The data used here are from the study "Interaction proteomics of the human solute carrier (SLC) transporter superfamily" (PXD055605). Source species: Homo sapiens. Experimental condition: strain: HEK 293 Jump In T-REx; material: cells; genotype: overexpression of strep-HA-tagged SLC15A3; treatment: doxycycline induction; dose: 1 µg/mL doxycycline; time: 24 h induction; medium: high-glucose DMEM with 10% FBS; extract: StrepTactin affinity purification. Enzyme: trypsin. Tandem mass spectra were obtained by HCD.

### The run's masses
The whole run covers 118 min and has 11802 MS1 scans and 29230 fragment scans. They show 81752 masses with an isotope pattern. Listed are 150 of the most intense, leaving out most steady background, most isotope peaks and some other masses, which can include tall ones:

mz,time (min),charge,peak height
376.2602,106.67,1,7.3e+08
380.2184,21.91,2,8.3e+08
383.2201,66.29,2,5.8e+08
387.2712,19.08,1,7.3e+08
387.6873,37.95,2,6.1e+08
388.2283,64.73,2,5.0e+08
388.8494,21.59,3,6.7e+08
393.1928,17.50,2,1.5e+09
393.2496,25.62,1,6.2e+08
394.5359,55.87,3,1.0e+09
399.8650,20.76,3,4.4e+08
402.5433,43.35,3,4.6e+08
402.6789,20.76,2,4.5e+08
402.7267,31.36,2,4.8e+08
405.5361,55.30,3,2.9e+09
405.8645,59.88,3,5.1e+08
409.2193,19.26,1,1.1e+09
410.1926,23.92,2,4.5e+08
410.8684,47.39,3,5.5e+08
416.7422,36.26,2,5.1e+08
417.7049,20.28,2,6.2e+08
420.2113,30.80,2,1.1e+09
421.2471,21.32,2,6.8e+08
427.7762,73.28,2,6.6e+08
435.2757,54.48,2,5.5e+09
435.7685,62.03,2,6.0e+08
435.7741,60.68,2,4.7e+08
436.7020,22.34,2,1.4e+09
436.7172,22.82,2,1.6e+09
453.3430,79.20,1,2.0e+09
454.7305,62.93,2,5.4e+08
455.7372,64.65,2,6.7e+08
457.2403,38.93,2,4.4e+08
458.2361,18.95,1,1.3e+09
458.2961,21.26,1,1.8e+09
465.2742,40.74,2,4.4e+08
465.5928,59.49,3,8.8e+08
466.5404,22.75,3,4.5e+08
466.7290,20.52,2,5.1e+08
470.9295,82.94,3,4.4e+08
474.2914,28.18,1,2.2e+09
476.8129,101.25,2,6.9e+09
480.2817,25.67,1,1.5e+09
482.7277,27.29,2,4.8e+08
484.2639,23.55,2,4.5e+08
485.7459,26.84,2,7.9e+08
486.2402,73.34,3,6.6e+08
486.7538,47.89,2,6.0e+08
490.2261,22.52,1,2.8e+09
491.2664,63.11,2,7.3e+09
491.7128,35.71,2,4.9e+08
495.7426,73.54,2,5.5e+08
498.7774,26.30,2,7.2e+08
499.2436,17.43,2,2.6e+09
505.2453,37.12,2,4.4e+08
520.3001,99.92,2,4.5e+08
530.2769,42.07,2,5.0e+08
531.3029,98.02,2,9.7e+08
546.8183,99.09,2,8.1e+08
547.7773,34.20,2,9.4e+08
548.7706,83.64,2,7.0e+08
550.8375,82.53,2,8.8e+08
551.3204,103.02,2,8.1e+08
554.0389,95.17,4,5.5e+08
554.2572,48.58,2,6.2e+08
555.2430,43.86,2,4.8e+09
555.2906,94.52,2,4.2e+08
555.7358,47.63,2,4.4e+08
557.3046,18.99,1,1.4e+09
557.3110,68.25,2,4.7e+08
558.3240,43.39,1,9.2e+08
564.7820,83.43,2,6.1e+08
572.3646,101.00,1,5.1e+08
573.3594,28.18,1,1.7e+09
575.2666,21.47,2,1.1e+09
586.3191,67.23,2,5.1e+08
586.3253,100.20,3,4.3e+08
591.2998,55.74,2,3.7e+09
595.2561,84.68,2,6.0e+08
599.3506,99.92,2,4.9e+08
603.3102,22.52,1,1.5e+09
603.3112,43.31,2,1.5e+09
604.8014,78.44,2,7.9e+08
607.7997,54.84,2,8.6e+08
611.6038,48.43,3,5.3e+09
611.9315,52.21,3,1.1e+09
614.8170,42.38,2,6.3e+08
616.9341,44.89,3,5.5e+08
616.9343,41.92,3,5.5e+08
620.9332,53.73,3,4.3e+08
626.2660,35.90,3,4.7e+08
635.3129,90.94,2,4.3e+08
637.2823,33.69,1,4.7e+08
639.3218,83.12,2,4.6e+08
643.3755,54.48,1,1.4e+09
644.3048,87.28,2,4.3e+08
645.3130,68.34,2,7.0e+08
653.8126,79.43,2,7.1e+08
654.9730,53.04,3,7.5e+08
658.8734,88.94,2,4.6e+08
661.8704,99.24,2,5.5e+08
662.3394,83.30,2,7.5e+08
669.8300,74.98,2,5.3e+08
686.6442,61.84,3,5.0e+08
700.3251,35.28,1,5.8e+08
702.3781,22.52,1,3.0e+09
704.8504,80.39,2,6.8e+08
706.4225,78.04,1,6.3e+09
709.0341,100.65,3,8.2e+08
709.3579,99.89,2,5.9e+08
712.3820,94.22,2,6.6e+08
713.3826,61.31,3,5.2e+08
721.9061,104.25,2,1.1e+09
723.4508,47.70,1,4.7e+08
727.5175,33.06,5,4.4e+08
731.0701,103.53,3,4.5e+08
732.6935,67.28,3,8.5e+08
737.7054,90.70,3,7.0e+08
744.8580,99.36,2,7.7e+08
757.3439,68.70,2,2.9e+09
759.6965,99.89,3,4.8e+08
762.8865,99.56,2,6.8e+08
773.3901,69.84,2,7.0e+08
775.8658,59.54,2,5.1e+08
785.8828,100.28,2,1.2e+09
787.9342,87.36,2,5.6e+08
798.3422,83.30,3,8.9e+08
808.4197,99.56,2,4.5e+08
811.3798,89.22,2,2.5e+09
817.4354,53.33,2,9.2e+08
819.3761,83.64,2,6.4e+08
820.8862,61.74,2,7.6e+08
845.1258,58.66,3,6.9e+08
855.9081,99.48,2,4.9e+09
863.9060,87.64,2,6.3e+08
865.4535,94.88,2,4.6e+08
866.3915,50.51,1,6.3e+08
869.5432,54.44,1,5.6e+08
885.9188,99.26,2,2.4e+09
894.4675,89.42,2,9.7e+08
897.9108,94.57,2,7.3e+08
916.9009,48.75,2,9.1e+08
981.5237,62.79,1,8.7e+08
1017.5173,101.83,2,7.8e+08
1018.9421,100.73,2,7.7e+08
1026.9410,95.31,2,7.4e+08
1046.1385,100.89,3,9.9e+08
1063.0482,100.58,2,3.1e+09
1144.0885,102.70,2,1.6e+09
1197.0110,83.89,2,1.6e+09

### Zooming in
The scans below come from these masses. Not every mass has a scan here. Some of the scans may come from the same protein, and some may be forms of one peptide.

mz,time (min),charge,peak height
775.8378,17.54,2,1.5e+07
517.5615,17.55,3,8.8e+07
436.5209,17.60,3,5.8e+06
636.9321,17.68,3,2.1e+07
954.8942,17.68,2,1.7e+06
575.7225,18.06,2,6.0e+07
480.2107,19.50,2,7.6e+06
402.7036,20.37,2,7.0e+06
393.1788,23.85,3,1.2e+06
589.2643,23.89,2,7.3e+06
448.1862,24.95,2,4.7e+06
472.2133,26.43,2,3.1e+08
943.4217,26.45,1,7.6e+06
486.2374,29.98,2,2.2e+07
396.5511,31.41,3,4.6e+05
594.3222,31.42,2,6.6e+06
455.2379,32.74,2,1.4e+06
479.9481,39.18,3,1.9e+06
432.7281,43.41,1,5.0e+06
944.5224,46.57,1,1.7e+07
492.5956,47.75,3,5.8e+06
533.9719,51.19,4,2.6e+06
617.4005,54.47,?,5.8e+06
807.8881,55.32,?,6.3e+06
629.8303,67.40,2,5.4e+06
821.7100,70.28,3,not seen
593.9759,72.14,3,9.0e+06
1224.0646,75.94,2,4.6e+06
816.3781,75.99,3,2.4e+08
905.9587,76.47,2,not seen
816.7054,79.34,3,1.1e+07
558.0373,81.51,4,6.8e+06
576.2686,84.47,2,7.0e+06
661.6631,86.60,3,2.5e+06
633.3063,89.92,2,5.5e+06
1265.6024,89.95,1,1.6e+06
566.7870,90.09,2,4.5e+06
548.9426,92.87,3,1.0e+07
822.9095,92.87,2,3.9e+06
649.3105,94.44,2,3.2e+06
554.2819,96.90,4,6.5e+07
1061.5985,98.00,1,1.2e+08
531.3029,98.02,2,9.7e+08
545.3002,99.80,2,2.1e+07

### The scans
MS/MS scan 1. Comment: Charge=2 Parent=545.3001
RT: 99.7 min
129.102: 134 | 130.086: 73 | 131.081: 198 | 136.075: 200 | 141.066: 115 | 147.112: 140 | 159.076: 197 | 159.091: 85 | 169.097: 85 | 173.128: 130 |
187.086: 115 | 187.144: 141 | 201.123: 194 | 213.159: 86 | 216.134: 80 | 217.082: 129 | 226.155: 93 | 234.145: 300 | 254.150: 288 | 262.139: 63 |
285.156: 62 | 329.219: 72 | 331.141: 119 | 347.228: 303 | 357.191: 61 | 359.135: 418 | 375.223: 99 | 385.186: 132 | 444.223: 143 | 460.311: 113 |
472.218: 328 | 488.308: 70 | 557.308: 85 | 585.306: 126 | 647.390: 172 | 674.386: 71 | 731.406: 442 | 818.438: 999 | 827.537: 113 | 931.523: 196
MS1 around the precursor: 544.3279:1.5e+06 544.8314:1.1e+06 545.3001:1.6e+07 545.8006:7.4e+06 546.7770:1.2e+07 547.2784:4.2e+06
Matched peaks:
147.112  y1 +K
262.139  y2 +S[Formyl]
375.223  y3 +L
488.308  y4 +I
674.386  y5 +W
731.406  y6 +G
818.438  y7 +S
931.523  y8 +L
159.076  b2 +GT
129.102  y1-H2O
130.086  y1-NH3
141.066  b2-H2O
254.150  b3-H2O
131.081  a2
173.128  internal LS-CO
201.123  internal LS
331.141  internal SGW
357.191  internal GWI
444.223  internal LSGW
159.091  Imm-W
Top candidate: GTLSGWILS[Formyl]K
Confidence in the match: 0.25

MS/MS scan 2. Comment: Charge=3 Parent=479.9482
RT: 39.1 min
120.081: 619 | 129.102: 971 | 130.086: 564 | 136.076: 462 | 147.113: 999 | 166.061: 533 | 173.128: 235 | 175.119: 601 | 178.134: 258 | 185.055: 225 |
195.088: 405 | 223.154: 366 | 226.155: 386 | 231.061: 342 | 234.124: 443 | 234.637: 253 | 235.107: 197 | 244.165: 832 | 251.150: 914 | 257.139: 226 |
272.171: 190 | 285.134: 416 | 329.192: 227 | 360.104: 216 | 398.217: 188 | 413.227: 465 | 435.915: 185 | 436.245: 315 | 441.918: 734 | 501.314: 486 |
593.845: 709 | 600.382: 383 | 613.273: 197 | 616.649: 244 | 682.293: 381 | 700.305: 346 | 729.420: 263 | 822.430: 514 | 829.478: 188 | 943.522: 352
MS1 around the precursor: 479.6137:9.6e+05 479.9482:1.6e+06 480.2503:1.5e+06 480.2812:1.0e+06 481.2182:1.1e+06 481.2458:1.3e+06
Matched peaks:
147.113  y1 +K
244.165  y2 +P
593.845  y9++
441.918  y10+++ +H
251.150  b2 +LH
398.217  b3 +F
129.102  y1-H2O
130.086  y1-NH3
226.155  y2-H2O
223.154  a2
120.081  Imm-F
Top candidate: LHFIFRHKNPK at M+1
Confidence in the match: 0.85

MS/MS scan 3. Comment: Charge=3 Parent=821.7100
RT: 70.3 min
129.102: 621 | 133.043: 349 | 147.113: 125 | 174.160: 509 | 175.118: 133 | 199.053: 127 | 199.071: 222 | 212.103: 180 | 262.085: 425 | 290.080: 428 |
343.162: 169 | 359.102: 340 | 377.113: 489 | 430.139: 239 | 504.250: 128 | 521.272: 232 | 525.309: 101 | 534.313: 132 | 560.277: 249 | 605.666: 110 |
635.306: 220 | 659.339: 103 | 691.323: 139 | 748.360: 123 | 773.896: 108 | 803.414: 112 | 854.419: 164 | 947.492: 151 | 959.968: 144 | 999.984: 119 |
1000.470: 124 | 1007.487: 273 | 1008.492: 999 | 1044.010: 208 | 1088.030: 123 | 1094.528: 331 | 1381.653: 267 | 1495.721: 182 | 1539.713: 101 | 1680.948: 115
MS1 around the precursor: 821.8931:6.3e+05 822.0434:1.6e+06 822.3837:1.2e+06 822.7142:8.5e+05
Matched peaks:
147.113  y1 +K
521.272  y4 +PNY
959.968  y16++
1008.492  y17++ +P
1044.010  y18++ +A
290.080  b2 +C[Carbamidomethyl]E
377.113  b3 +S
129.102  y1-H2O
504.250  y4-NH3
999.984  y17-NH3++
359.102  b3-H2O
430.139  b4-H2O
133.043  a1
262.085  a2
212.103  internal NP
343.162  internal IDN
Top candidate: C[Carbamidomethyl]ESAPGC[Carbamidomethyl]GVW[Oxidation]QRPVIDNPNYK
Confidence in the match: 0.30

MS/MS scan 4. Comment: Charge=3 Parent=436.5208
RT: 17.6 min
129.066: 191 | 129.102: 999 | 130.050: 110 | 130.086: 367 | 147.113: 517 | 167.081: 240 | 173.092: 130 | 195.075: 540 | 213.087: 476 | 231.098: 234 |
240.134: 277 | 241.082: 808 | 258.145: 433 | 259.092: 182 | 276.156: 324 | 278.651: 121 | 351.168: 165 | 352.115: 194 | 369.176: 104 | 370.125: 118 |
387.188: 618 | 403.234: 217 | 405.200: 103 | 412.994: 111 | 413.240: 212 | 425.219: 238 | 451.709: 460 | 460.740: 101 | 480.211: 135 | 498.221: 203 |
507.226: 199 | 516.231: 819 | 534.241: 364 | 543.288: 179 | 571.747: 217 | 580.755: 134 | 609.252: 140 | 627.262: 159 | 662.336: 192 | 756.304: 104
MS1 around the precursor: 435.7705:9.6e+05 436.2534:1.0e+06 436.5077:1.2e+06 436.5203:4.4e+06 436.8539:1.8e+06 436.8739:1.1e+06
Matched peaks:
147.113  y1 +K
276.156  y2 +E
405.200  y3 +E
534.241  y4 +E
662.336  y5 +K
259.092  b2 +EE
129.102  y1-H2O
130.086  y1-NH3
258.145  y2-H2O
387.188  y3-H2O
516.231  y4-H2O
451.709  y7-H2O++
580.755  y9-H2O++
241.082  b2-H2O
370.125  b3-H2O
756.304  b6-H2O
231.098  a2
Top candidate: EEEEEKEEEK
Confidence in the match: 0.99

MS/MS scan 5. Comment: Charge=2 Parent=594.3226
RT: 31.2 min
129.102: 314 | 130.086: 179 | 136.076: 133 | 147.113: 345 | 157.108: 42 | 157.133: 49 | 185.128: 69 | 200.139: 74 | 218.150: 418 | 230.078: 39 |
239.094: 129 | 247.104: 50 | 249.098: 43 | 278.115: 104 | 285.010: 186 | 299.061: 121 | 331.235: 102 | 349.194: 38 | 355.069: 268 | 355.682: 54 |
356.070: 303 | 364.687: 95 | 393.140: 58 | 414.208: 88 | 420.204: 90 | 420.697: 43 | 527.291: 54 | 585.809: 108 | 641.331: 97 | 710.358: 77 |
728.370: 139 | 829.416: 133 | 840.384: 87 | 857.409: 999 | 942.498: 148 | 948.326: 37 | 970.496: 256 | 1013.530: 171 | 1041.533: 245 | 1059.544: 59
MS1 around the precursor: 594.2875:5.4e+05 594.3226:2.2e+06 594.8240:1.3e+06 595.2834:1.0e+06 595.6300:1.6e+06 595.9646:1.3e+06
Matched peaks:
147.113  y1 +K
218.150  y2 +A
331.235  y3 +I
414.208  b3 +RQE
527.291  b4 +L
641.331  b5 +N
728.370  b6 +S
364.687  b6++
857.409  b7 +E
970.496  b8 +I
1041.533  b9 +A
129.102  y1-H2O
130.086  y1-NH3
200.139  y2-H2O
1013.530  y9-H2O
710.358  b6-H2O
355.682  b6-H2O++
840.384  b7-NH3
420.204  b7-H2O++
420.697  b7-NH3++
829.416  a7
942.498  a8
585.809  p-NH3++
157.133  internal IA-CO
185.128  internal IA
Top candidate: RQELNSEIAK
Confidence in the match: 0.99

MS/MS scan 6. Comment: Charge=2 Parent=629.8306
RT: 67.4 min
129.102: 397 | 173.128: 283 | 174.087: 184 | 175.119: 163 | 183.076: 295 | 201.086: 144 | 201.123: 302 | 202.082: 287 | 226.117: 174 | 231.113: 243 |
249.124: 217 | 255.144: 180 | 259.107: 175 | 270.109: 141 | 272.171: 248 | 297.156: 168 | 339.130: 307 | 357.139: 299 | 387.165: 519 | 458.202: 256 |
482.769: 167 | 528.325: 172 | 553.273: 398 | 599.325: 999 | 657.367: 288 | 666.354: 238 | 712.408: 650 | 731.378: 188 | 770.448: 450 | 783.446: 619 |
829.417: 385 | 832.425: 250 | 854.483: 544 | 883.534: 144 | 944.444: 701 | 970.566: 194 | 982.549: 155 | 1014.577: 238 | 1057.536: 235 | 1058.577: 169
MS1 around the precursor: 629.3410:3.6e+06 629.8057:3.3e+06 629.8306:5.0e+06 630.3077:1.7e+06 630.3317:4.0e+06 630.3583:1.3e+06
Matched peaks:
175.119  y1 +R
272.171  y2 +P
599.325  y6
712.408  y7 +L
783.446  y8 +A
854.483  y9 +A
982.549  y10 +Q
255.144  y2-NH3
259.107  b2-H2O
387.165  b3-H2O
458.202  b4-H2O
249.124  a2
Top candidate: EFQAALGGNVPR
Confidence in the match: 0.99
Probably mixed in: NSIDYIYNTR, 2+, precursor 629.81. Ions: b2 202.082, y4 553.273, y5 666.354, y6 829.417, y7 944.444, y8 1057.536

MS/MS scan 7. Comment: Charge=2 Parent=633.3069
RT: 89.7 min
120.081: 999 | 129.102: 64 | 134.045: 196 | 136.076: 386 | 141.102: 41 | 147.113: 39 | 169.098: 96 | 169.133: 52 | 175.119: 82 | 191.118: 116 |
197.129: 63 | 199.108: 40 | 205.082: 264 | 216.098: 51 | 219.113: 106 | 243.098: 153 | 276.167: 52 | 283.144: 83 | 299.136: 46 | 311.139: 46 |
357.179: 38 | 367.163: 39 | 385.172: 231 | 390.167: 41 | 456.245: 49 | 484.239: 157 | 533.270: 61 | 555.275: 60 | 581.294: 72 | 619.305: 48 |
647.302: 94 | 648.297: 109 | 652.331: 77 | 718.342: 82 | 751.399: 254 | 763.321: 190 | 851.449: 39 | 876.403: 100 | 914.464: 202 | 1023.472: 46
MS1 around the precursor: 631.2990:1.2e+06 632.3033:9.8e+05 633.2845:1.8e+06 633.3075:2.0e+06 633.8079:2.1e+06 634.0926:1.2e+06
Matched peaks:
134.045  y1 +D
205.082  y2 +A
169.098  b2 +AP
652.331  b7
751.399  b8 +V
914.464  b9 +Y
141.102  a2
169.133  internal PV-CO
191.118  internal FA-CO
197.129  internal PV
199.108  internal PT
219.113  internal FA
283.144  internal YF-CO
311.139  internal YF
385.172  internal PTGE
484.239  internal PTGEV
581.294  internal PVPTGE
647.302  internal PTGEVY
120.081  Imm-F
136.076  Imm-Y
Top candidate: APVPTGEVYFAD
Confidence in the match: 0.99

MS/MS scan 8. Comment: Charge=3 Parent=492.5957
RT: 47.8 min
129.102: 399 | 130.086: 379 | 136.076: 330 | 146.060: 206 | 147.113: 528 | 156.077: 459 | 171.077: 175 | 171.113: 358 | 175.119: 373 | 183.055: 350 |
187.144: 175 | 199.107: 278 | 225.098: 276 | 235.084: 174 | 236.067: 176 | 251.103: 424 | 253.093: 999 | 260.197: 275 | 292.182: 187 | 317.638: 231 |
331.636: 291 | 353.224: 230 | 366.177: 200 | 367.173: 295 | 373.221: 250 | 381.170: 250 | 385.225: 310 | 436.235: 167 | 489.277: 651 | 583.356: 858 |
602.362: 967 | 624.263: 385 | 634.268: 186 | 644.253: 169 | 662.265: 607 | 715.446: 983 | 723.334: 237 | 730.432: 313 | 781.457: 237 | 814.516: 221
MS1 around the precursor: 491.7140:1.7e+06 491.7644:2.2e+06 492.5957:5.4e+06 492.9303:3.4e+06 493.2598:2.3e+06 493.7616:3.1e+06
Matched peaks:
175.119  y1 +R
489.277  y4 +NLS
602.362  y5 +I
715.446  y6 +I
814.516  y7 +V
662.265  b6
331.636  b6++
381.170  b7++ +V
644.253  b6-H2O
634.268  a6
Top candidate: TDGHNHVIINLSR
Confidence in the match: 0.90

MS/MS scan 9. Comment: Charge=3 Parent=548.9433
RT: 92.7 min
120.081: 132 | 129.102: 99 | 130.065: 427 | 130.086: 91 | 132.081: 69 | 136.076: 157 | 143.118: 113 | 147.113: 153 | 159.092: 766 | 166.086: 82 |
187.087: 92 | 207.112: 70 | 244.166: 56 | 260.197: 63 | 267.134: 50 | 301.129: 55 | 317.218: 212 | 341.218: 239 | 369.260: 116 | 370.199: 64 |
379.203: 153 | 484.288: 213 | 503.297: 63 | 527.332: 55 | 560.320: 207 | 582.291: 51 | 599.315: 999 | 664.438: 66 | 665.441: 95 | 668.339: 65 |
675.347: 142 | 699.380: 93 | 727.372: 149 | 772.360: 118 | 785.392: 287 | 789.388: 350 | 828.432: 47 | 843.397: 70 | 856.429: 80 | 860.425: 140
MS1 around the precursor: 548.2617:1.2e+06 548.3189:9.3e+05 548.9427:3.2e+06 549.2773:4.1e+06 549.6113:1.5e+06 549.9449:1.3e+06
Matched peaks:
147.113  y1 +K
260.197  y2 +L
317.218  y3 +G
503.297  y4 +W
560.320  y5 +G
675.347  y6 +D
789.388  y7 +N
860.425  y8 +A
369.260  b3 +RIV
484.288  b4 +D
599.315  b5 +D
785.392  b6 +W
856.429  b7 +A
129.102  y1-H2O
130.086  y1-NH3
772.360  y7-NH3
843.397  y8-NH3
582.291  b5-NH3
828.432  a7
301.129  internal GWG
159.092  Imm-W
Top candidate: RIVDDWANDGWGLK
Confidence in the match: 0.99

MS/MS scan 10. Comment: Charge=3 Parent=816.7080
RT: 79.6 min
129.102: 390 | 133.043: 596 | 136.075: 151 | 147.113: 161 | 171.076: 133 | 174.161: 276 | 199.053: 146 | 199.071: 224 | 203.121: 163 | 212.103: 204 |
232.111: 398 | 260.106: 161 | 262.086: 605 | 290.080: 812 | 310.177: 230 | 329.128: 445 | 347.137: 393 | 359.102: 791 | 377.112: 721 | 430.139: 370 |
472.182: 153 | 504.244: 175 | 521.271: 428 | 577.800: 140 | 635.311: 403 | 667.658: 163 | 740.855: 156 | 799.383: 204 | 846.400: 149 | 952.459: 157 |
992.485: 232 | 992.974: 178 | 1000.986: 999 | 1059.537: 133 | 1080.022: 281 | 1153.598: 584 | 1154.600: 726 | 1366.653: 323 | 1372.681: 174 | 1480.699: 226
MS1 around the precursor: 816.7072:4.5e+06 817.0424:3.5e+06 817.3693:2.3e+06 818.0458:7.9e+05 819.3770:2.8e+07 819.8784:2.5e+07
Matched peaks:
147.113  y1 +K
310.177  y2 +Y
521.271  y4 +PN
635.311  y5 +N
1059.537  y9
952.459  y16++
1000.986  y17++ +P
1080.022  y19++ +SA
290.080  b2 +C[Carbamidomethyl]E
377.112  b3 +S
129.102  y1-H2O
504.244  y4-NH3
846.400  y7-NH3
359.102  b3-H2O
430.139  b4-H2O
133.043  a1
262.086  a2
212.103  internal NP
136.075  Imm-Y
Top candidate: C[Carbamidomethyl]ESAPGC[Carbamidomethyl]GVWQ[Deamidated]RPVIDNPNYK
Confidence in the match: 0.80

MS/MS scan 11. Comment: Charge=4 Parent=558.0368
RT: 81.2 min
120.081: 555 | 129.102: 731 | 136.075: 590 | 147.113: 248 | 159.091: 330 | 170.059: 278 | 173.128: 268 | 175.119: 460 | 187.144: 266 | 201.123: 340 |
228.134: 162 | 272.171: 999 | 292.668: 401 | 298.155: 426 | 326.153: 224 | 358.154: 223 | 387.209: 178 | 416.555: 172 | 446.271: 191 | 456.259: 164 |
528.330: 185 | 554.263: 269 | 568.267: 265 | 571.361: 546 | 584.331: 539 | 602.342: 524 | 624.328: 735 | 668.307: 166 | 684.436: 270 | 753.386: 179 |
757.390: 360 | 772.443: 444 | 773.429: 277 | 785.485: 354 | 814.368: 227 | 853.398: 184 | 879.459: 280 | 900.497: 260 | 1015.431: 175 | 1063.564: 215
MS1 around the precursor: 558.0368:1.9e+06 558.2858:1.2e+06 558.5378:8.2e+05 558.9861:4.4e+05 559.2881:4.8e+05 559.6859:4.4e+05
Matched peaks:
175.119  y1 +R
272.171  y2 +P
602.342  y4 +W[Oxidation]K
772.443  y6 +GI
900.497  y7 +Q
1063.564  y8 +Y
624.328  y10++ +PS
416.555  y10+++
584.331  y4-H2O
298.155  b2-NH3
326.153  internal PPM
554.263  internal PPMID
668.307  internal PPMIDN
136.075  Imm-Y
159.091  Imm-W
Top candidate: WKPPMIDNPSYQGIW[Oxidation]KPR
Confidence in the match: 0.40

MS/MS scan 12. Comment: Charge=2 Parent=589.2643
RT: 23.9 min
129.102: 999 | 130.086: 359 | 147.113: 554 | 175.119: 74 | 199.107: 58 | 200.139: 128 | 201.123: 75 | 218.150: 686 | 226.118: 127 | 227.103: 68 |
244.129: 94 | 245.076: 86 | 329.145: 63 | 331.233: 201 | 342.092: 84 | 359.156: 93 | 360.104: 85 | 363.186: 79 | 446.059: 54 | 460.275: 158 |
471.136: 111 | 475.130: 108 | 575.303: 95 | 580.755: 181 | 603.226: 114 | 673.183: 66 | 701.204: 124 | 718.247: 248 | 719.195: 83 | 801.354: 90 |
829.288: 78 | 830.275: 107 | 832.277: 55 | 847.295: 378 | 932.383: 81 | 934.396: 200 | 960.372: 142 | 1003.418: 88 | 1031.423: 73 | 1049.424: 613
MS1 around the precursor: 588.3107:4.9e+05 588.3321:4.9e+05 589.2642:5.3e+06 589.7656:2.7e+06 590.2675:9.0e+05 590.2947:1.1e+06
Matched peaks:
147.113  y1 +K
218.150  y2 +A
331.233  y3 +I
460.275  y4 +E
575.303  y5 +D
934.396  y8 +DT[Formyl]D
1049.424  y9 +D
244.129  b2 +KD
359.156  b3 +D
603.226  b5 +T[Formyl]D
718.247  b6 +D
847.295  b7 +E
960.372  b8 +I
1031.423  b9 +A
129.102  y1-H2O
130.086  y1-NH3
200.139  y2-H2O
201.123  y2-NH3
801.354  y7-H2O
226.118  b2-H2O
227.103  b2-NH3
829.288  b7-H2O
830.275  b7-NH3
932.383  a8
1003.418  a9
580.755  p-NH3++
245.076  internal DT[Formyl]
342.092  internal DDT[Formyl]-H2O
360.104  internal DDT[Formyl]
475.130  internal DDT[Formyl]D
Top candidate: KDDT[Formyl]DDEIAK
Confidence in the match: 0.90

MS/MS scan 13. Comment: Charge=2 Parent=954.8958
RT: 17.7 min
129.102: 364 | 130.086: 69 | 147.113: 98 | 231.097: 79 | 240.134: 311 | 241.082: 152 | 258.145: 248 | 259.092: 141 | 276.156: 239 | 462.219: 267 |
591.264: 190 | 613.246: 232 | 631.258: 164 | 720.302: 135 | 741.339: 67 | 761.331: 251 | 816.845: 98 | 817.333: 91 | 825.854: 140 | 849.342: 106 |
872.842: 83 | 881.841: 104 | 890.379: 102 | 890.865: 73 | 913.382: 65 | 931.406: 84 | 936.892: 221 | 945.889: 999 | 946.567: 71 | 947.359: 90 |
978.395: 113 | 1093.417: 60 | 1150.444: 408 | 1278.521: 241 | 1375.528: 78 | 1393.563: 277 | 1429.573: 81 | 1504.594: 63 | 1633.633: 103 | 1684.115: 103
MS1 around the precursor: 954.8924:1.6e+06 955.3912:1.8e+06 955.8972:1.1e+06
Matched peaks:
147.113  y1 +K
276.156  y2 +E
462.219  y4 +GE
591.264  y5 +E
720.302  y6 +E
849.342  y7 +E
978.395  y8 +E
1093.417  y9 +D
1150.444  y10 +G
1278.521  y11 +K
1393.563  y12 +D
761.331  y13++ +K
825.854  y14++ +E
890.379  y15++ +E
259.092  b2 +EE
631.258  b5 +EKD
931.406  b8 +KGD
1504.594  b13
1633.633  b14 +E
817.333  b14++
881.841  b15++ +E
129.102  y1-H2O
130.086  y1-NH3
258.145  y2-H2O
816.845  y14-H2O++
241.082  b2-H2O
613.246  b5-H2O
741.339  b6-H2O
913.382  b8-H2O
1429.573  b12-H2O
872.842  b15-H2O++
231.097  a2
945.889  p-H2O++
Top candidate: EEEKDKGDEEEEGEEK
Confidence in the match: 0.99

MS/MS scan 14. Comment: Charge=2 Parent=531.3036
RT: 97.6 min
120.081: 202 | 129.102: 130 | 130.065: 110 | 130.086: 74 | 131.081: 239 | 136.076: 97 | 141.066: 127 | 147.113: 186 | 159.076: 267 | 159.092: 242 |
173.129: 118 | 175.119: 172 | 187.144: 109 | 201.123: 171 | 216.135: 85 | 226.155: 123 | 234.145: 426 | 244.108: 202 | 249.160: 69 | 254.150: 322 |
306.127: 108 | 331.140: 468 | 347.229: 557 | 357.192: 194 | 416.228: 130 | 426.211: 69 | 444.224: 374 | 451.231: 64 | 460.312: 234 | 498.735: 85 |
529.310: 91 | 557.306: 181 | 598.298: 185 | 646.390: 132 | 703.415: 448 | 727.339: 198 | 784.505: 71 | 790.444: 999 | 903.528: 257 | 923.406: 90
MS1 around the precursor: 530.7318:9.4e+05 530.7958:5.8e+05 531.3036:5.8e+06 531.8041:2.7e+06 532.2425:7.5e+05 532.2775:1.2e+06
Matched peaks:
147.113  y1 +K
234.145  y2 +S
347.229  y3 +L
460.312  y4 +I
646.390  y5 +W
703.415  y6 +G
790.444  y7 +S
903.528  y8 +L
159.076  b2 +GT
129.102  y1-H2O
130.086  y1-NH3
216.135  y2-H2O
141.066  b2-H2O
254.150  b3-H2O
131.081  a2
173.129  internal LS-CO
201.123  internal LS
244.108  internal GW
331.140  internal SGW
357.192  internal GWI
444.224  internal LSGW
159.092  Imm-W
Top candidate: GTLSGWILSK
Confidence in the match: 0.99

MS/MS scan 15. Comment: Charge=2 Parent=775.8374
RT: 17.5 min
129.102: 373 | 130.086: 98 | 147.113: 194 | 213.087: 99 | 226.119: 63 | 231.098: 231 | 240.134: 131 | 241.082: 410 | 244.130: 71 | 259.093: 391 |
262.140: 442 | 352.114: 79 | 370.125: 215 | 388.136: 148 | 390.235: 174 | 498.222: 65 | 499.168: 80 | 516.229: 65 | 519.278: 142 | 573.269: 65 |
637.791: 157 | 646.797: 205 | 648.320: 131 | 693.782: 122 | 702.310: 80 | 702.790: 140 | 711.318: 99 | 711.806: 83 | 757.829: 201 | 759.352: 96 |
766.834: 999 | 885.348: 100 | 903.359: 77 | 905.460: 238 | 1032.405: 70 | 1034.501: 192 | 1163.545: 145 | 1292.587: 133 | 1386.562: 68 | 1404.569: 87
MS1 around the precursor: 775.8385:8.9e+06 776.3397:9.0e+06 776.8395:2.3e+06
Against scan 4, this peptide measures about 243.12 Da heavier. The peaks in common include that scan's b2 and y1. Shifted by that mass: that scan's y2 to 519.278 (y4 here), y3 to 648.320 (y5 here), y5 to 905.460 (y7 here).
Matched peaks:
147.113  y1 +K
262.140  y2 +D
390.235  y3 +K
519.278  y4 +E
648.320  y5 +E
905.460  y7 +KE
1034.501  y8 +E
1163.545  y9 +E
1292.587  y10 +E
646.797  y10++
711.318  y11++ +E
259.093  b2 +EE
388.136  b3 +E
903.359  b7
1032.405  b8 +E
1404.569  b11 +EKD
702.790  b11++
129.102  y1-H2O
130.086  y1-NH3
244.130  y2-H2O
759.352  y6-H2O
573.269  y9-H2O++
637.791  y10-H2O++
702.310  y11-H2O++
241.082  b2-H2O
370.125  b3-H2O
499.168  b4-H2O
885.348  b7-H2O
1386.562  b11-H2O
693.782  b11-H2O++
231.098  a2
766.834  p-H2O++
516.229  internal EEEK
Top candidate: EEEEEKEEEKDK
Confidence in the match: 0.99

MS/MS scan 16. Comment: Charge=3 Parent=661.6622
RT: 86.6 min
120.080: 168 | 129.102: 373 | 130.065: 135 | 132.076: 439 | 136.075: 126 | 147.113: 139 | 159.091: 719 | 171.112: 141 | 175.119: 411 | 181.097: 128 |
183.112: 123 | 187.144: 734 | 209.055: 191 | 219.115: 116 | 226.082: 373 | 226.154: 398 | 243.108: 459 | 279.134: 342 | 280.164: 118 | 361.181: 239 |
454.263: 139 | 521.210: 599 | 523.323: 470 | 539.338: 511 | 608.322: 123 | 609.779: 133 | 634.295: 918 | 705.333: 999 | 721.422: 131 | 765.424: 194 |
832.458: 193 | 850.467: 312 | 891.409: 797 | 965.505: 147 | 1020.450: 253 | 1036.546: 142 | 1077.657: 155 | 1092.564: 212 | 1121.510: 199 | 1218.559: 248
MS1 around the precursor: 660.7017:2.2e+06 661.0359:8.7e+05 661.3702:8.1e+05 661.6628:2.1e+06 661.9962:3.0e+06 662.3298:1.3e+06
Matched peaks:
175.119  y1 +R
361.181  y3 +GE
181.097  y3++
521.210  y4 +C[Carbamidomethyl]
634.295  y5 +L
705.333  y6 +A
891.409  y7 +W
1020.450  y8 +E
1121.510  y9 +T
1218.559  y10 +P
609.779  y10++
243.108  b2 +NQ
765.424  b7
1092.564  b10 +PTE
226.082  b2-NH3
226.154  internal PK
523.323  internal PKPSL
159.091  Imm-W
Top candidate: NQPKPSLPTEWALC[Carbamidomethyl]GER
Confidence in the match: 0.99

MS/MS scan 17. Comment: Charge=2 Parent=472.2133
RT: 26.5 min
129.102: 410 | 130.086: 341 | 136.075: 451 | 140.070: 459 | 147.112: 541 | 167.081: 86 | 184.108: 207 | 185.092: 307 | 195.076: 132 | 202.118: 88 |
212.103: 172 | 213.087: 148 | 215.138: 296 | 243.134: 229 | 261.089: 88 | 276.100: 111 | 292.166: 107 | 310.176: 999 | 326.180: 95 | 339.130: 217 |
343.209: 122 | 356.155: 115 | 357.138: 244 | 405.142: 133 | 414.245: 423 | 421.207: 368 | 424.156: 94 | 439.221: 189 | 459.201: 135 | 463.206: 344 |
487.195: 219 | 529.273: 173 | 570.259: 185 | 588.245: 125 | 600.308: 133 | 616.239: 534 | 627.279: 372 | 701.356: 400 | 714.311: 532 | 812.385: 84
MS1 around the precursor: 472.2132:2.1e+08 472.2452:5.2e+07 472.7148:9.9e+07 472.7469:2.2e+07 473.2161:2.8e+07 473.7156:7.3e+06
Matched peaks:
147.112  y1 +K
310.176  y2 +Y
439.221  y3 +E
570.259  y4 +M
627.279  y5 +G
714.311  y6 +S
129.102  y1-H2O
130.086  y1-NH3
292.166  y2-H2O
421.207  y3-H2O
212.103  b2-H2O
213.087  b2-NH3
356.155  b4-H2O
357.138  b4-NH3
487.195  b5-H2O
616.239  b6-H2O
202.118  a2
463.206  p-H2O++
261.089  internal ME
276.100  internal SGM
405.142  internal SGME
424.156  internal MEY
136.075  Imm-Y
Top candidate: QTSGMEYK
Confidence in the match: 0.99

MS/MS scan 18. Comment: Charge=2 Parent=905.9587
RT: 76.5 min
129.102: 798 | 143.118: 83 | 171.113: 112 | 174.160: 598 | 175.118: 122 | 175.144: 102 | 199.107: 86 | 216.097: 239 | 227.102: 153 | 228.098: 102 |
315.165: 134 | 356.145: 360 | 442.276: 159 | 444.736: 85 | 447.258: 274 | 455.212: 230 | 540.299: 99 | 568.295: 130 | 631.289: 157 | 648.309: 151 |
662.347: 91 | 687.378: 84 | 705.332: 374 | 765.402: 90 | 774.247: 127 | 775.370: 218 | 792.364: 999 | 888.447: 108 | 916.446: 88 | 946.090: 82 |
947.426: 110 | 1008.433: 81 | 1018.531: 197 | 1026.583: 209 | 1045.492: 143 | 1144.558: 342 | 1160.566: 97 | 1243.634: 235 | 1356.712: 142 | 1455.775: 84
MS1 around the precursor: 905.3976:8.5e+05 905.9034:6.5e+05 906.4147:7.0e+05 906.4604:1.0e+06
Matched peaks: no ion series assigned
Top candidate: no peptide assigned

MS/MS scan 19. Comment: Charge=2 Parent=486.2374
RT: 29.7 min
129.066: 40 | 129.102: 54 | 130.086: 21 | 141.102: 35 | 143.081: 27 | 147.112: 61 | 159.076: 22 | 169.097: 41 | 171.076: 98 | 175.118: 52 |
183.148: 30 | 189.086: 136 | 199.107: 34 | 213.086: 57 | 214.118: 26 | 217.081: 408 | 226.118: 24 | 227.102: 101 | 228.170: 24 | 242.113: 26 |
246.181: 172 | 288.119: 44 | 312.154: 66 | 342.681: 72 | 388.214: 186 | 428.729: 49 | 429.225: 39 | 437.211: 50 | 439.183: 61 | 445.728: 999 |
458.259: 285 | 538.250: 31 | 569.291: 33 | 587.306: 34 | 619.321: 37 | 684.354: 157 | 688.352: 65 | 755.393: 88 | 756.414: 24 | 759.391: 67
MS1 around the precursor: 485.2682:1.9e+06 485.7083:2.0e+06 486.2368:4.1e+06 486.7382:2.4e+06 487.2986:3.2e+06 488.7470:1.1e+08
Matched peaks:
147.112  y1 +K
246.181  y2 +V
458.259  y4 +PD
587.306  y5 +Q[Deamidated]
684.354  y6 +P
342.681  y6++
755.393  y7 +A
217.081  b2 +TD
288.119  b3 +A
129.102  y1-H2O
130.086  y1-NH3
228.170  y2-H2O
569.291  y5-H2O
189.086  a2
312.154  internal PDV
439.183  internal PQ[Deamidated]PD
538.250  internal PQ[Deamidated]PDV
Top candidate: TDAPQ[Deamidated]PDVK
Confidence in the match: 0.99

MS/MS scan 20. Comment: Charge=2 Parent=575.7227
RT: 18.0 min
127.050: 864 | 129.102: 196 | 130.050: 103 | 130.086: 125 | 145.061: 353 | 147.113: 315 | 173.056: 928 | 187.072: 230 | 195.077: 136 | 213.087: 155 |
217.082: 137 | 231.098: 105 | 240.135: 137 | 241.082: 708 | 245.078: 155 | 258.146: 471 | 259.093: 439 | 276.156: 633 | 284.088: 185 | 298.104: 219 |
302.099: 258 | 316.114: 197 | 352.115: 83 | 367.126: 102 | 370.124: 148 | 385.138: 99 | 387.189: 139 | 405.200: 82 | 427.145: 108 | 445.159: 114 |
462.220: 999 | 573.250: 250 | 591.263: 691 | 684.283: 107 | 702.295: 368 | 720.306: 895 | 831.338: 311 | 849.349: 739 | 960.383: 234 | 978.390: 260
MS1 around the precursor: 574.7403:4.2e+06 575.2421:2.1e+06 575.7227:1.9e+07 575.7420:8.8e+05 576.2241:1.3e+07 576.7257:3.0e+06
Against scan 13, the neutral mass is about 758.35 Da lighter. The peaks in common include that scan's y1, y2, y4, y5, y6, y7 and y8. Moved by the same mass: scan 13's b8 to 173.056 (b2 here).
Matched peaks:
147.113  y1 +K
276.156  y2 +E
405.200  y3 +E
462.220  y4 +G
591.263  y5 +E
720.306  y6 +E
849.349  y7 +E
978.390  y8 +E
173.056  b2 +GD
302.099  b3 +E
129.102  y1-H2O
130.086  y1-NH3
258.146  y2-H2O
387.189  y3-H2O
573.250  y5-H2O
702.295  y6-H2O
831.338  y7-H2O
960.383  y8-H2O
284.088  b3-H2O
145.061  a2
187.072  internal EG
217.082  internal DE-CO
231.098  internal EE-CO
241.082  internal EE-H2O
245.078  internal DE
259.093  internal EE
298.104  internal EEG-H2O
316.114  internal EEG
445.159  internal EEEG
Top candidate: GDEEEEGEEK
Confidence in the match: 0.99

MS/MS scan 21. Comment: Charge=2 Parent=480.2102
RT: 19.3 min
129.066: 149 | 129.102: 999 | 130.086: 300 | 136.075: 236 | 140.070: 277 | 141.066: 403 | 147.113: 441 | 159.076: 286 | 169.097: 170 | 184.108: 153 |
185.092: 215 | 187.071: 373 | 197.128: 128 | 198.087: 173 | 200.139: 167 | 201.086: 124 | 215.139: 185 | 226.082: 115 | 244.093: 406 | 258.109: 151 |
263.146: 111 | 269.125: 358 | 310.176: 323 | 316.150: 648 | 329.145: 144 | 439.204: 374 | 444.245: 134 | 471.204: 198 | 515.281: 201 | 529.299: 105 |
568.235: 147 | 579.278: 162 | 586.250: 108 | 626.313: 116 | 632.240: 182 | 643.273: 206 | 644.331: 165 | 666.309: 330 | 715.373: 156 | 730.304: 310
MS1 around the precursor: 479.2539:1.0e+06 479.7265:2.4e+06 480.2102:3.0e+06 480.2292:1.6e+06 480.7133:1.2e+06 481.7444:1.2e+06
Against scan 17, this peptide measures about 15.99 Da heavier. The peaks in common include that scan's y1 and y2. Moved by the same mass: that scan's y4 to 586.250, y5 to 643.273, y6 to 730.304.
Matched peaks:
147.113  y1 +K
310.176  y2 +Y
586.250  y4 +M[Oxidation]E
643.273  y5 +G
730.304  y6 +S
129.102  y1-H2O
130.086  y1-NH3
568.235  y4-H2O
579.278  y5-CH4SO
666.309  y6-CH4SO
632.240  b6-H2O
471.204  p-H2O++
136.075  Imm-Y
Top candidate: QTSGM[Oxidation]EYK
Confidence in the match: 0.99

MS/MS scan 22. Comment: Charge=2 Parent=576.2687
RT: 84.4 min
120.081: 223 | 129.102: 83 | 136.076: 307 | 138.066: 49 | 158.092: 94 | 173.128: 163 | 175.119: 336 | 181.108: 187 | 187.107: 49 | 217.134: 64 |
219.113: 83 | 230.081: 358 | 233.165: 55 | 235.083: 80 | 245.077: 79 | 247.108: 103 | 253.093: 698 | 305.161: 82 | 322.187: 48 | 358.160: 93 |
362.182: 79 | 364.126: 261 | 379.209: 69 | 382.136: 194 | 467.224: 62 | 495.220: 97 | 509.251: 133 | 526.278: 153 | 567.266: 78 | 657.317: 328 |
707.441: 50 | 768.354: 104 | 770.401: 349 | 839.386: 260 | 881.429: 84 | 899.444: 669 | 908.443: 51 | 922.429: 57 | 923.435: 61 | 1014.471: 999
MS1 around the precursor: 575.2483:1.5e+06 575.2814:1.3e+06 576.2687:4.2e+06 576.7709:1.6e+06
Matched peaks:
175.119  y1 +R
322.187  y2 +F
379.209  y3 +G
526.278  y4 +F
657.317  y5 +M
770.401  y6 +I
899.444  y7 +E
1014.471  y8 +D
253.093  b2 +HD
382.136  b3 +E
495.220  b4 +I
158.092  y1-NH3
305.161  y2-NH3
362.182  y3-NH3
509.251  y4-NH3
881.429  y7-H2O
235.083  b2-H2O
364.126  b3-H2O
467.224  a4
567.266  p-H2O++
245.077  internal DE
358.160  internal DEI
120.081  Imm-F
Top candidate: HDEIMFGFR
Confidence in the match: 0.99

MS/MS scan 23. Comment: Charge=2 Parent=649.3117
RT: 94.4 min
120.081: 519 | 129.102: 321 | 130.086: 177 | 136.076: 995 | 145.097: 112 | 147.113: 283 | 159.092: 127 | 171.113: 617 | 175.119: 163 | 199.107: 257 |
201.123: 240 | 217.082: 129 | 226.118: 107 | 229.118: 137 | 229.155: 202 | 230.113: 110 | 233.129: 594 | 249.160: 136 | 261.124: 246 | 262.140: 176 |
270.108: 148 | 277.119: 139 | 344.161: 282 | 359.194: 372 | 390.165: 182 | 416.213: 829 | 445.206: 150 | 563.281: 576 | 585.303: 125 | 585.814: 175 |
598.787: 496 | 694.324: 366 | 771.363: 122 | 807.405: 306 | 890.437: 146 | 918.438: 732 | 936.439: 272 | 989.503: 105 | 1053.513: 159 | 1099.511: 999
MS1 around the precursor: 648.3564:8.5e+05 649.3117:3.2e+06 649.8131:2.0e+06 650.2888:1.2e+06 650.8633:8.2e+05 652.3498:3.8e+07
Matched peaks:
147.113  y1 +K
262.140  y2 +D
359.194  y3 +P
416.213  y4 +G
563.281  y5 +F
694.324  y6 +M
807.405  y7 +I
936.439  y8 +T[Formyl]
1099.511  y9 +Y
598.787  y10++ +P
199.107  b2 +TP
129.102  y1-H2O
130.086  y1-NH3
918.438  y8-H2O
344.161  b3-H2O
171.113  a2
233.129  internal PY-CO
261.124  internal PY
270.108  internal GPD
390.165  internal PYT[Formyl]
120.081  Imm-F
136.076  Imm-Y
Top candidate: TPYT[Formyl]IMFGPDK
Confidence in the match: 0.90

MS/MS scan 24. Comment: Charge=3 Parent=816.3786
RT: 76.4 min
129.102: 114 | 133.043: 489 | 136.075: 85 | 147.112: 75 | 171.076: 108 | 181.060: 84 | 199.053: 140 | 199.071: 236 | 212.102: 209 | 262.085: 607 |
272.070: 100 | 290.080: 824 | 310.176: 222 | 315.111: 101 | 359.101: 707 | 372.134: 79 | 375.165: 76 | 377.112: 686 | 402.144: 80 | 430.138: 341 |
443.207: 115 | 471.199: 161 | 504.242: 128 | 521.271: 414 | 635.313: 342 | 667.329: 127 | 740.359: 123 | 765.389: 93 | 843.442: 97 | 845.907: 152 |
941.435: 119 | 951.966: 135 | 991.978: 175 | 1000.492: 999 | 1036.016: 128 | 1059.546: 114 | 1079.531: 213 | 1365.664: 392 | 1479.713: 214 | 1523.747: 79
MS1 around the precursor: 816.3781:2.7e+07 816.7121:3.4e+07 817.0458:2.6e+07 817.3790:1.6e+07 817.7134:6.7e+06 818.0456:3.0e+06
Matched peaks:
147.112  y1 +K
310.176  y2 +Y
521.271  y4 +PN
635.313  y5 +N
1059.546  y9
765.389  y12++ +WQR
843.442  y14++ +GV
951.966  y16++ +GC[Carbamidomethyl]
1000.492  y17++ +P
1036.016  y18++ +A
1079.531  y19++ +S
290.080  b2 +C[Carbamidomethyl]E
377.112  b3 +S
129.102  y1-H2O
504.242  y4-NH3
991.978  y17-NH3++
272.070  b2-H2O
359.101  b3-H2O
430.138  b4-H2O
133.043  a1
262.085  a2
212.102  internal NP
315.111  internal PGC[Carbamidomethyl]
372.134  internal PGC[Carbamidomethyl]G
375.165  internal PNY
471.199  internal PGC[Carbamidomethyl]GV
136.075  Imm-Y
Top candidate: C[Carbamidomethyl]ESAPGC[Carbamidomethyl]GVWQRPVIDNPNYK
Confidence in the match: 0.99

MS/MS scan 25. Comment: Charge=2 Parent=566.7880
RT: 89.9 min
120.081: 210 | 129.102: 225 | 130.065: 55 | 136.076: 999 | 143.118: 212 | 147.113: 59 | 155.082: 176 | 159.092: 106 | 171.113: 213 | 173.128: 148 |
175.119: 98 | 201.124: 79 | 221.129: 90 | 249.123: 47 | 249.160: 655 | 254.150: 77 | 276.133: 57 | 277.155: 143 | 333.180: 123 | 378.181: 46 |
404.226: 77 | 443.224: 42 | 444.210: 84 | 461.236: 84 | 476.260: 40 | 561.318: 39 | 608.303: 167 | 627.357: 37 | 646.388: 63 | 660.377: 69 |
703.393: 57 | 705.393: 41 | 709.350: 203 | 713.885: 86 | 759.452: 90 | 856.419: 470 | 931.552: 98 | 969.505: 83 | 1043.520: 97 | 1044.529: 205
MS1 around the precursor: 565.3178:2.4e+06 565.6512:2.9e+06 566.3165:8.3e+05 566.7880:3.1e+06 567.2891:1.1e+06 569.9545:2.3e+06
Matched peaks:
147.113  y1 +K
333.180  y3 +GE
461.236  y4 +Q
608.303  y5 +F
709.350  y6 +T
856.419  y7 +F
969.505  y8 +L
277.155  b2 +YL
129.102  y1-H2O
443.224  y4-H2O
444.210  y4-NH3
249.160  a2
221.129  internal FT-CO
249.123  internal FT
276.133  internal FQ
120.081  Imm-F
136.076  Imm-Y
Top candidate: YLFTFQGEK
Confidence in the match: 0.99

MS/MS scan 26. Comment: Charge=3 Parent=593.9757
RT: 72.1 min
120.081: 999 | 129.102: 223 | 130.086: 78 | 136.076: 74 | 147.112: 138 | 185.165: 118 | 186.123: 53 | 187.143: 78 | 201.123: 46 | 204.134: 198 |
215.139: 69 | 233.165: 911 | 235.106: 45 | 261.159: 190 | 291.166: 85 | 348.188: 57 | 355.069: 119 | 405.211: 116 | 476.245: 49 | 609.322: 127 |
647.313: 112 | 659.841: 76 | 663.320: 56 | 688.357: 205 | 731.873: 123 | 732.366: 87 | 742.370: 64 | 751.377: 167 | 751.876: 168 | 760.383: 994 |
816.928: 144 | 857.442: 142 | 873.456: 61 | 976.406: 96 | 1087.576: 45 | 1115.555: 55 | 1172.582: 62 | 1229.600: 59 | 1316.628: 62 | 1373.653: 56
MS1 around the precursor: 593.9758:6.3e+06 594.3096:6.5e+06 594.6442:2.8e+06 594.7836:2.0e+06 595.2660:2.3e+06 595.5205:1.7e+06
Matched peaks:
147.112  y1 +K
204.134  y2 +G
291.166  y3 +S
348.188  y4 +G
476.245  y6 +AG
647.313  y9 +GGG
857.442  y11 +PI
609.322  y14++ +GFR
659.841  y15++ +T
731.873  y17++ +SG
816.928  y19++ +LG
261.159  b2 +FL
405.211  b4 +GS
688.357  b15++
129.102  y1-H2O
130.086  y1-NH3
186.123  y2-H2O
751.377  y18-H2O++
751.876  y18-NH3++
233.165  a2
120.081  Imm-F
Top candidate: FLGSGTGFRPIGGGAGGSGK
Confidence in the match: 0.99

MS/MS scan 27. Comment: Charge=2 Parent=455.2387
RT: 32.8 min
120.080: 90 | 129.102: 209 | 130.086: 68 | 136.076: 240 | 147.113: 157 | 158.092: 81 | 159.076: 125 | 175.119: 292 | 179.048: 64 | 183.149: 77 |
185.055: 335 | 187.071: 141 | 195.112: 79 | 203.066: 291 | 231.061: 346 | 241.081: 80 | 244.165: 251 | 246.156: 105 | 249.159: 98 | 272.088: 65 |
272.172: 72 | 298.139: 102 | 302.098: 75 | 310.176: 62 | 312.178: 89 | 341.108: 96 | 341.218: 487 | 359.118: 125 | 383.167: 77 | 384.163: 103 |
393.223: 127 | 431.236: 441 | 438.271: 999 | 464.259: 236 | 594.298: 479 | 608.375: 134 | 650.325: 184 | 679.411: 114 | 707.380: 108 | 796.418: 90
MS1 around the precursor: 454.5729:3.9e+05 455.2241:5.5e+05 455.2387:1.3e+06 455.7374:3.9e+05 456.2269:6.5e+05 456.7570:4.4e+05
Matched peaks:
147.113  y1 +K
244.165  y2 +P
341.218  y3 +P
438.271  y4 +P
608.375  y6 +GL
679.411  y7 +A
231.061  b2 +DD
302.098  b3 +A
359.118  b4 +G
129.102  y1-H2O
130.086  y1-NH3
341.108  b4-H2O
203.066  a2
159.076  internal DA-CO
187.071  internal DA
195.112  internal PP
Top candidate: DDAGLPPPK
Confidence in the match: 0.99

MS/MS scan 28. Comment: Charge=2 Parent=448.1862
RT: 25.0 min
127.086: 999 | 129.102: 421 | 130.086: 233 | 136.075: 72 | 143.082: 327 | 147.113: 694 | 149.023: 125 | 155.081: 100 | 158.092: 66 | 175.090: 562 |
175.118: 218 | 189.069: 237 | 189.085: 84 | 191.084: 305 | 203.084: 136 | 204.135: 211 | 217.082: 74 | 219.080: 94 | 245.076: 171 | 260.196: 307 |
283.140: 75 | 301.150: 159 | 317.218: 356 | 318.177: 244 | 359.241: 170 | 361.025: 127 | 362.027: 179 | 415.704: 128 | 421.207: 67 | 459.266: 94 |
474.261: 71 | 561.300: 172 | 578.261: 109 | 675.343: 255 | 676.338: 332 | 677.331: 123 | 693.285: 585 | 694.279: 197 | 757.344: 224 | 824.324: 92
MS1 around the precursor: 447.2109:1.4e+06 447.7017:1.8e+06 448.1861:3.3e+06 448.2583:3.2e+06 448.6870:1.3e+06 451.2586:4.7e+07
Matched peaks:
147.113  y1 +K
204.135  y2 +G
318.177  y3 +N
578.261  y5 +EM
693.285  y6 +D
824.324  y7 +M
203.084  b2 +AM
129.102  y1-H2O
130.086  y1-NH3
301.150  y3-NH3
175.090  a2
Top candidate: AMDEMNGK
Confidence in the match: 0.99

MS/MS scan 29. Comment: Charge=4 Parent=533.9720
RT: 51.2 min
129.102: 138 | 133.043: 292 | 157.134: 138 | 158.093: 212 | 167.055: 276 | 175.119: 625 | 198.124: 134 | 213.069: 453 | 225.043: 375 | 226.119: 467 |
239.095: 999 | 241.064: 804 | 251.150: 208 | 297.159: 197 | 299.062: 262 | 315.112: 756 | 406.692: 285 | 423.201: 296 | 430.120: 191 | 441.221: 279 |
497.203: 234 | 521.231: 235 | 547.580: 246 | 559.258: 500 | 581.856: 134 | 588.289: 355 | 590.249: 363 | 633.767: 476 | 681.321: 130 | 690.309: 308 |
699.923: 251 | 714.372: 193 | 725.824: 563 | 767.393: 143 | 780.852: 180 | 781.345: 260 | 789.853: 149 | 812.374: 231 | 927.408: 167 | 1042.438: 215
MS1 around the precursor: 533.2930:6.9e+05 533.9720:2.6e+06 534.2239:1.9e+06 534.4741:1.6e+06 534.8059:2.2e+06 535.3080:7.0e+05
Matched peaks:
175.119  y1 +R
441.221  y3 +HE
588.289  y4 +F
812.374  y6 +SH
406.692  y6++
927.408  y7 +D
1042.438  y8 +D
590.249  y9++ +H
633.767  y10++ +S
690.309  y11++ +L
725.824  y12++ +A
789.853  y13++ +Q
559.258  y14+++ +P
241.064  b2 +C[Pyro-carbamidomethyl]P
158.093  y1-NH3
780.852  y13-H2O++
781.345  y13-NH3++
213.069  a2
198.124  internal PQ-CO
226.119  internal PQ
315.112  internal PGC[Carbamidomethyl]
133.043  Imm-C(cam)
Top candidate: C[Pyro-carbamidomethyl]PGC[Carbamidomethyl]PQALSHDDSHFHER
Confidence in the match: 0.70

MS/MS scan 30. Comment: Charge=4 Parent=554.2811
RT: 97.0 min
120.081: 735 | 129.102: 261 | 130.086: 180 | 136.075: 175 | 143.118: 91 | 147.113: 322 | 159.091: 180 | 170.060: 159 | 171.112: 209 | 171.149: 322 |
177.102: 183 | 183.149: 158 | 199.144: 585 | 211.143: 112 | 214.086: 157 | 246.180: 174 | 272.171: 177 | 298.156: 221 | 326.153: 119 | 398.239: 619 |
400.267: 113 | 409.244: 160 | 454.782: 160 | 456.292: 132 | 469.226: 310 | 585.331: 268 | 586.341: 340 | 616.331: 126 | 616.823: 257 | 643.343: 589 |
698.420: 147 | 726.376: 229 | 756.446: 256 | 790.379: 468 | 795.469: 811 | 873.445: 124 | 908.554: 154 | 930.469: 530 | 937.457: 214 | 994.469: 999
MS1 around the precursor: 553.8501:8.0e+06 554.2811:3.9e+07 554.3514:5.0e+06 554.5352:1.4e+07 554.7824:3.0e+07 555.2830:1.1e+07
Matched peaks:
272.171  y2 +PR
400.267  y3 +K
586.341  y4 +W
756.446  y6 +GI
616.331  y10++
298.156  b2-NH3
136.075  Imm-Y
159.091  Imm-W
Top candidate: WKPPMIDN[Deamidated]PSYQGIWKPR
Confidence in the match: 0.35
Alternative assignments: WKPPMIDNPSYQ[Deamidated]GIWKPR, probability 0.35; WKPPMIDNPSYQGIWKPR at M+1, probability 0.10

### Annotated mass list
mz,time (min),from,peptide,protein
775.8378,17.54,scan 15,EEEEEKEEEKDK,CANX
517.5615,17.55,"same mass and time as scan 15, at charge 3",EEEEEKEEEKDK,CANX
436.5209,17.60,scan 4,EEEEEKEEEK,CANX
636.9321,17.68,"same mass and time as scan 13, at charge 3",EEEKDKGDEEEEGEEK,CANX
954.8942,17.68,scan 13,EEEKDKGDEEEEGEEK,CANX
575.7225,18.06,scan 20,GDEEEEGEEK,CANX
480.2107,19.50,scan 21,QTSGM[Oxidation]EYK,CANX
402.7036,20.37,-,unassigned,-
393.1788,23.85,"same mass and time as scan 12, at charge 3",KDDT[Formyl]DDEIAK,CANX
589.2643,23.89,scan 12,KDDT[Formyl]DDEIAK,CANX
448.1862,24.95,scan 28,AMDEMNGK,HNRNPR
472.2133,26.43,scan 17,QTSGMEYK,CANX
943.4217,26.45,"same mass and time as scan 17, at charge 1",QTSGMEYK,CANX
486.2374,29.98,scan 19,TDAPQ[Deamidated]PDVK,CANX
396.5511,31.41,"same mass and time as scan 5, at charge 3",RQELNSEIAK,EXTL3
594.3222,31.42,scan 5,RQELNSEIAK,EXTL3
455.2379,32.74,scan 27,DDAGLPPPK,EXTL3
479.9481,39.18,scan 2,LHFIFRHKNPK at M+1,CANX
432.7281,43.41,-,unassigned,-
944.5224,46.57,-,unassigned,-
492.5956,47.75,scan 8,TDGHNHVIINLSR,EXTL3
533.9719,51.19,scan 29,C[Pyro-carbamidomethyl]PGC[Carbamidomethyl]PQALSHDDSHFHER (uncertain),"EXTL3, if the peptide is right"
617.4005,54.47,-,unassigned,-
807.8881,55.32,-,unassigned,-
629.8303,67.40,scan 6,EFQAALGGNVPR,EXTL3
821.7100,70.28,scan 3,C[Carbamidomethyl]ESAPGC[Carbamidomethyl]GVW[Oxidation]QRPVIDNPNYK (only a guess),"CANX, if the peptide is right"
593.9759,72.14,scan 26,FLGSGTGFRPIGGGAGGSGK,EXTL3
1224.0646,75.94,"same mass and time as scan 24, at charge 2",C[Carbamidomethyl]ESAPGC[Carbamidomethyl]GVWQRPVIDNPNYK,CANX
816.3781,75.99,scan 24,C[Carbamidomethyl]ESAPGC[Carbamidomethyl]GVWQRPVIDNPNYK,CANX
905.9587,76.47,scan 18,unassigned,-
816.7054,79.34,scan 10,C[Carbamidomethyl]ESAPGC[Carbamidomethyl]GVWQ[Deamidated]RPVIDNPNYK (uncertain),"CANX, if the peptide is right"
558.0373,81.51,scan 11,WKPPMIDNPSYQGIW[Oxidation]KPR (only a guess),"CANX, if the peptide is right"
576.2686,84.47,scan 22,HDEIMFGFR,EXTL3
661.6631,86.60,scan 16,NQPKPSLPTEWALC[Carbamidomethyl]GER,EXTL3
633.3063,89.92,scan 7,APVPTGEVYFAD,CANX
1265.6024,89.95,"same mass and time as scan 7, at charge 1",APVPTGEVYFAD,CANX
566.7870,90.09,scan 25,YLFTFQGEK,EXTL3
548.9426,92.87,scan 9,RIVDDWANDGWGLK,CANX
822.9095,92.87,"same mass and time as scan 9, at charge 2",RIVDDWANDGWGLK,CANX
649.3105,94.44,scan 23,TPYT[Formyl]IMFGPDK,CANX
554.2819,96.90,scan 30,WKPPMIDN[Deamidated]PSYQGIWKPR (only a guess),"CANX, if the peptide is right"
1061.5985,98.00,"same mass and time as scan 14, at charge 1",GTLSGWILSK,CANX
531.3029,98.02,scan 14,GTLSGWILSK,CANX
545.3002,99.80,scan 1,GTLSGWILS[Formyl]K (only a guess),"CANX, if the peptide is right"

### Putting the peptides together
- Scans 2, 4, 7, 9, 12, 13, 14, 15, 17, 19, 20, 21, 23 and 24: 13 peptides of Calnexin (CANX, P27824). These scans cover residues 62-73, 78-87, 90-99, 183-193, 200-210, 360-380, 445-458, 508-515 and 517-547 of its 592 residues. Scans 1, 3, 10, 11 and 30 may belong here too.
- Scans 5, 6, 8, 16, 22, 25, 26 and 27: 8 peptides of Exostosin-like 3 (EXTL3, O43909). These scans cover residues 100-109, 164-172, 268-280, 341-349, 402-418, 629-660 and 751-759 of its 919 residues. Scan 29 may belong here too.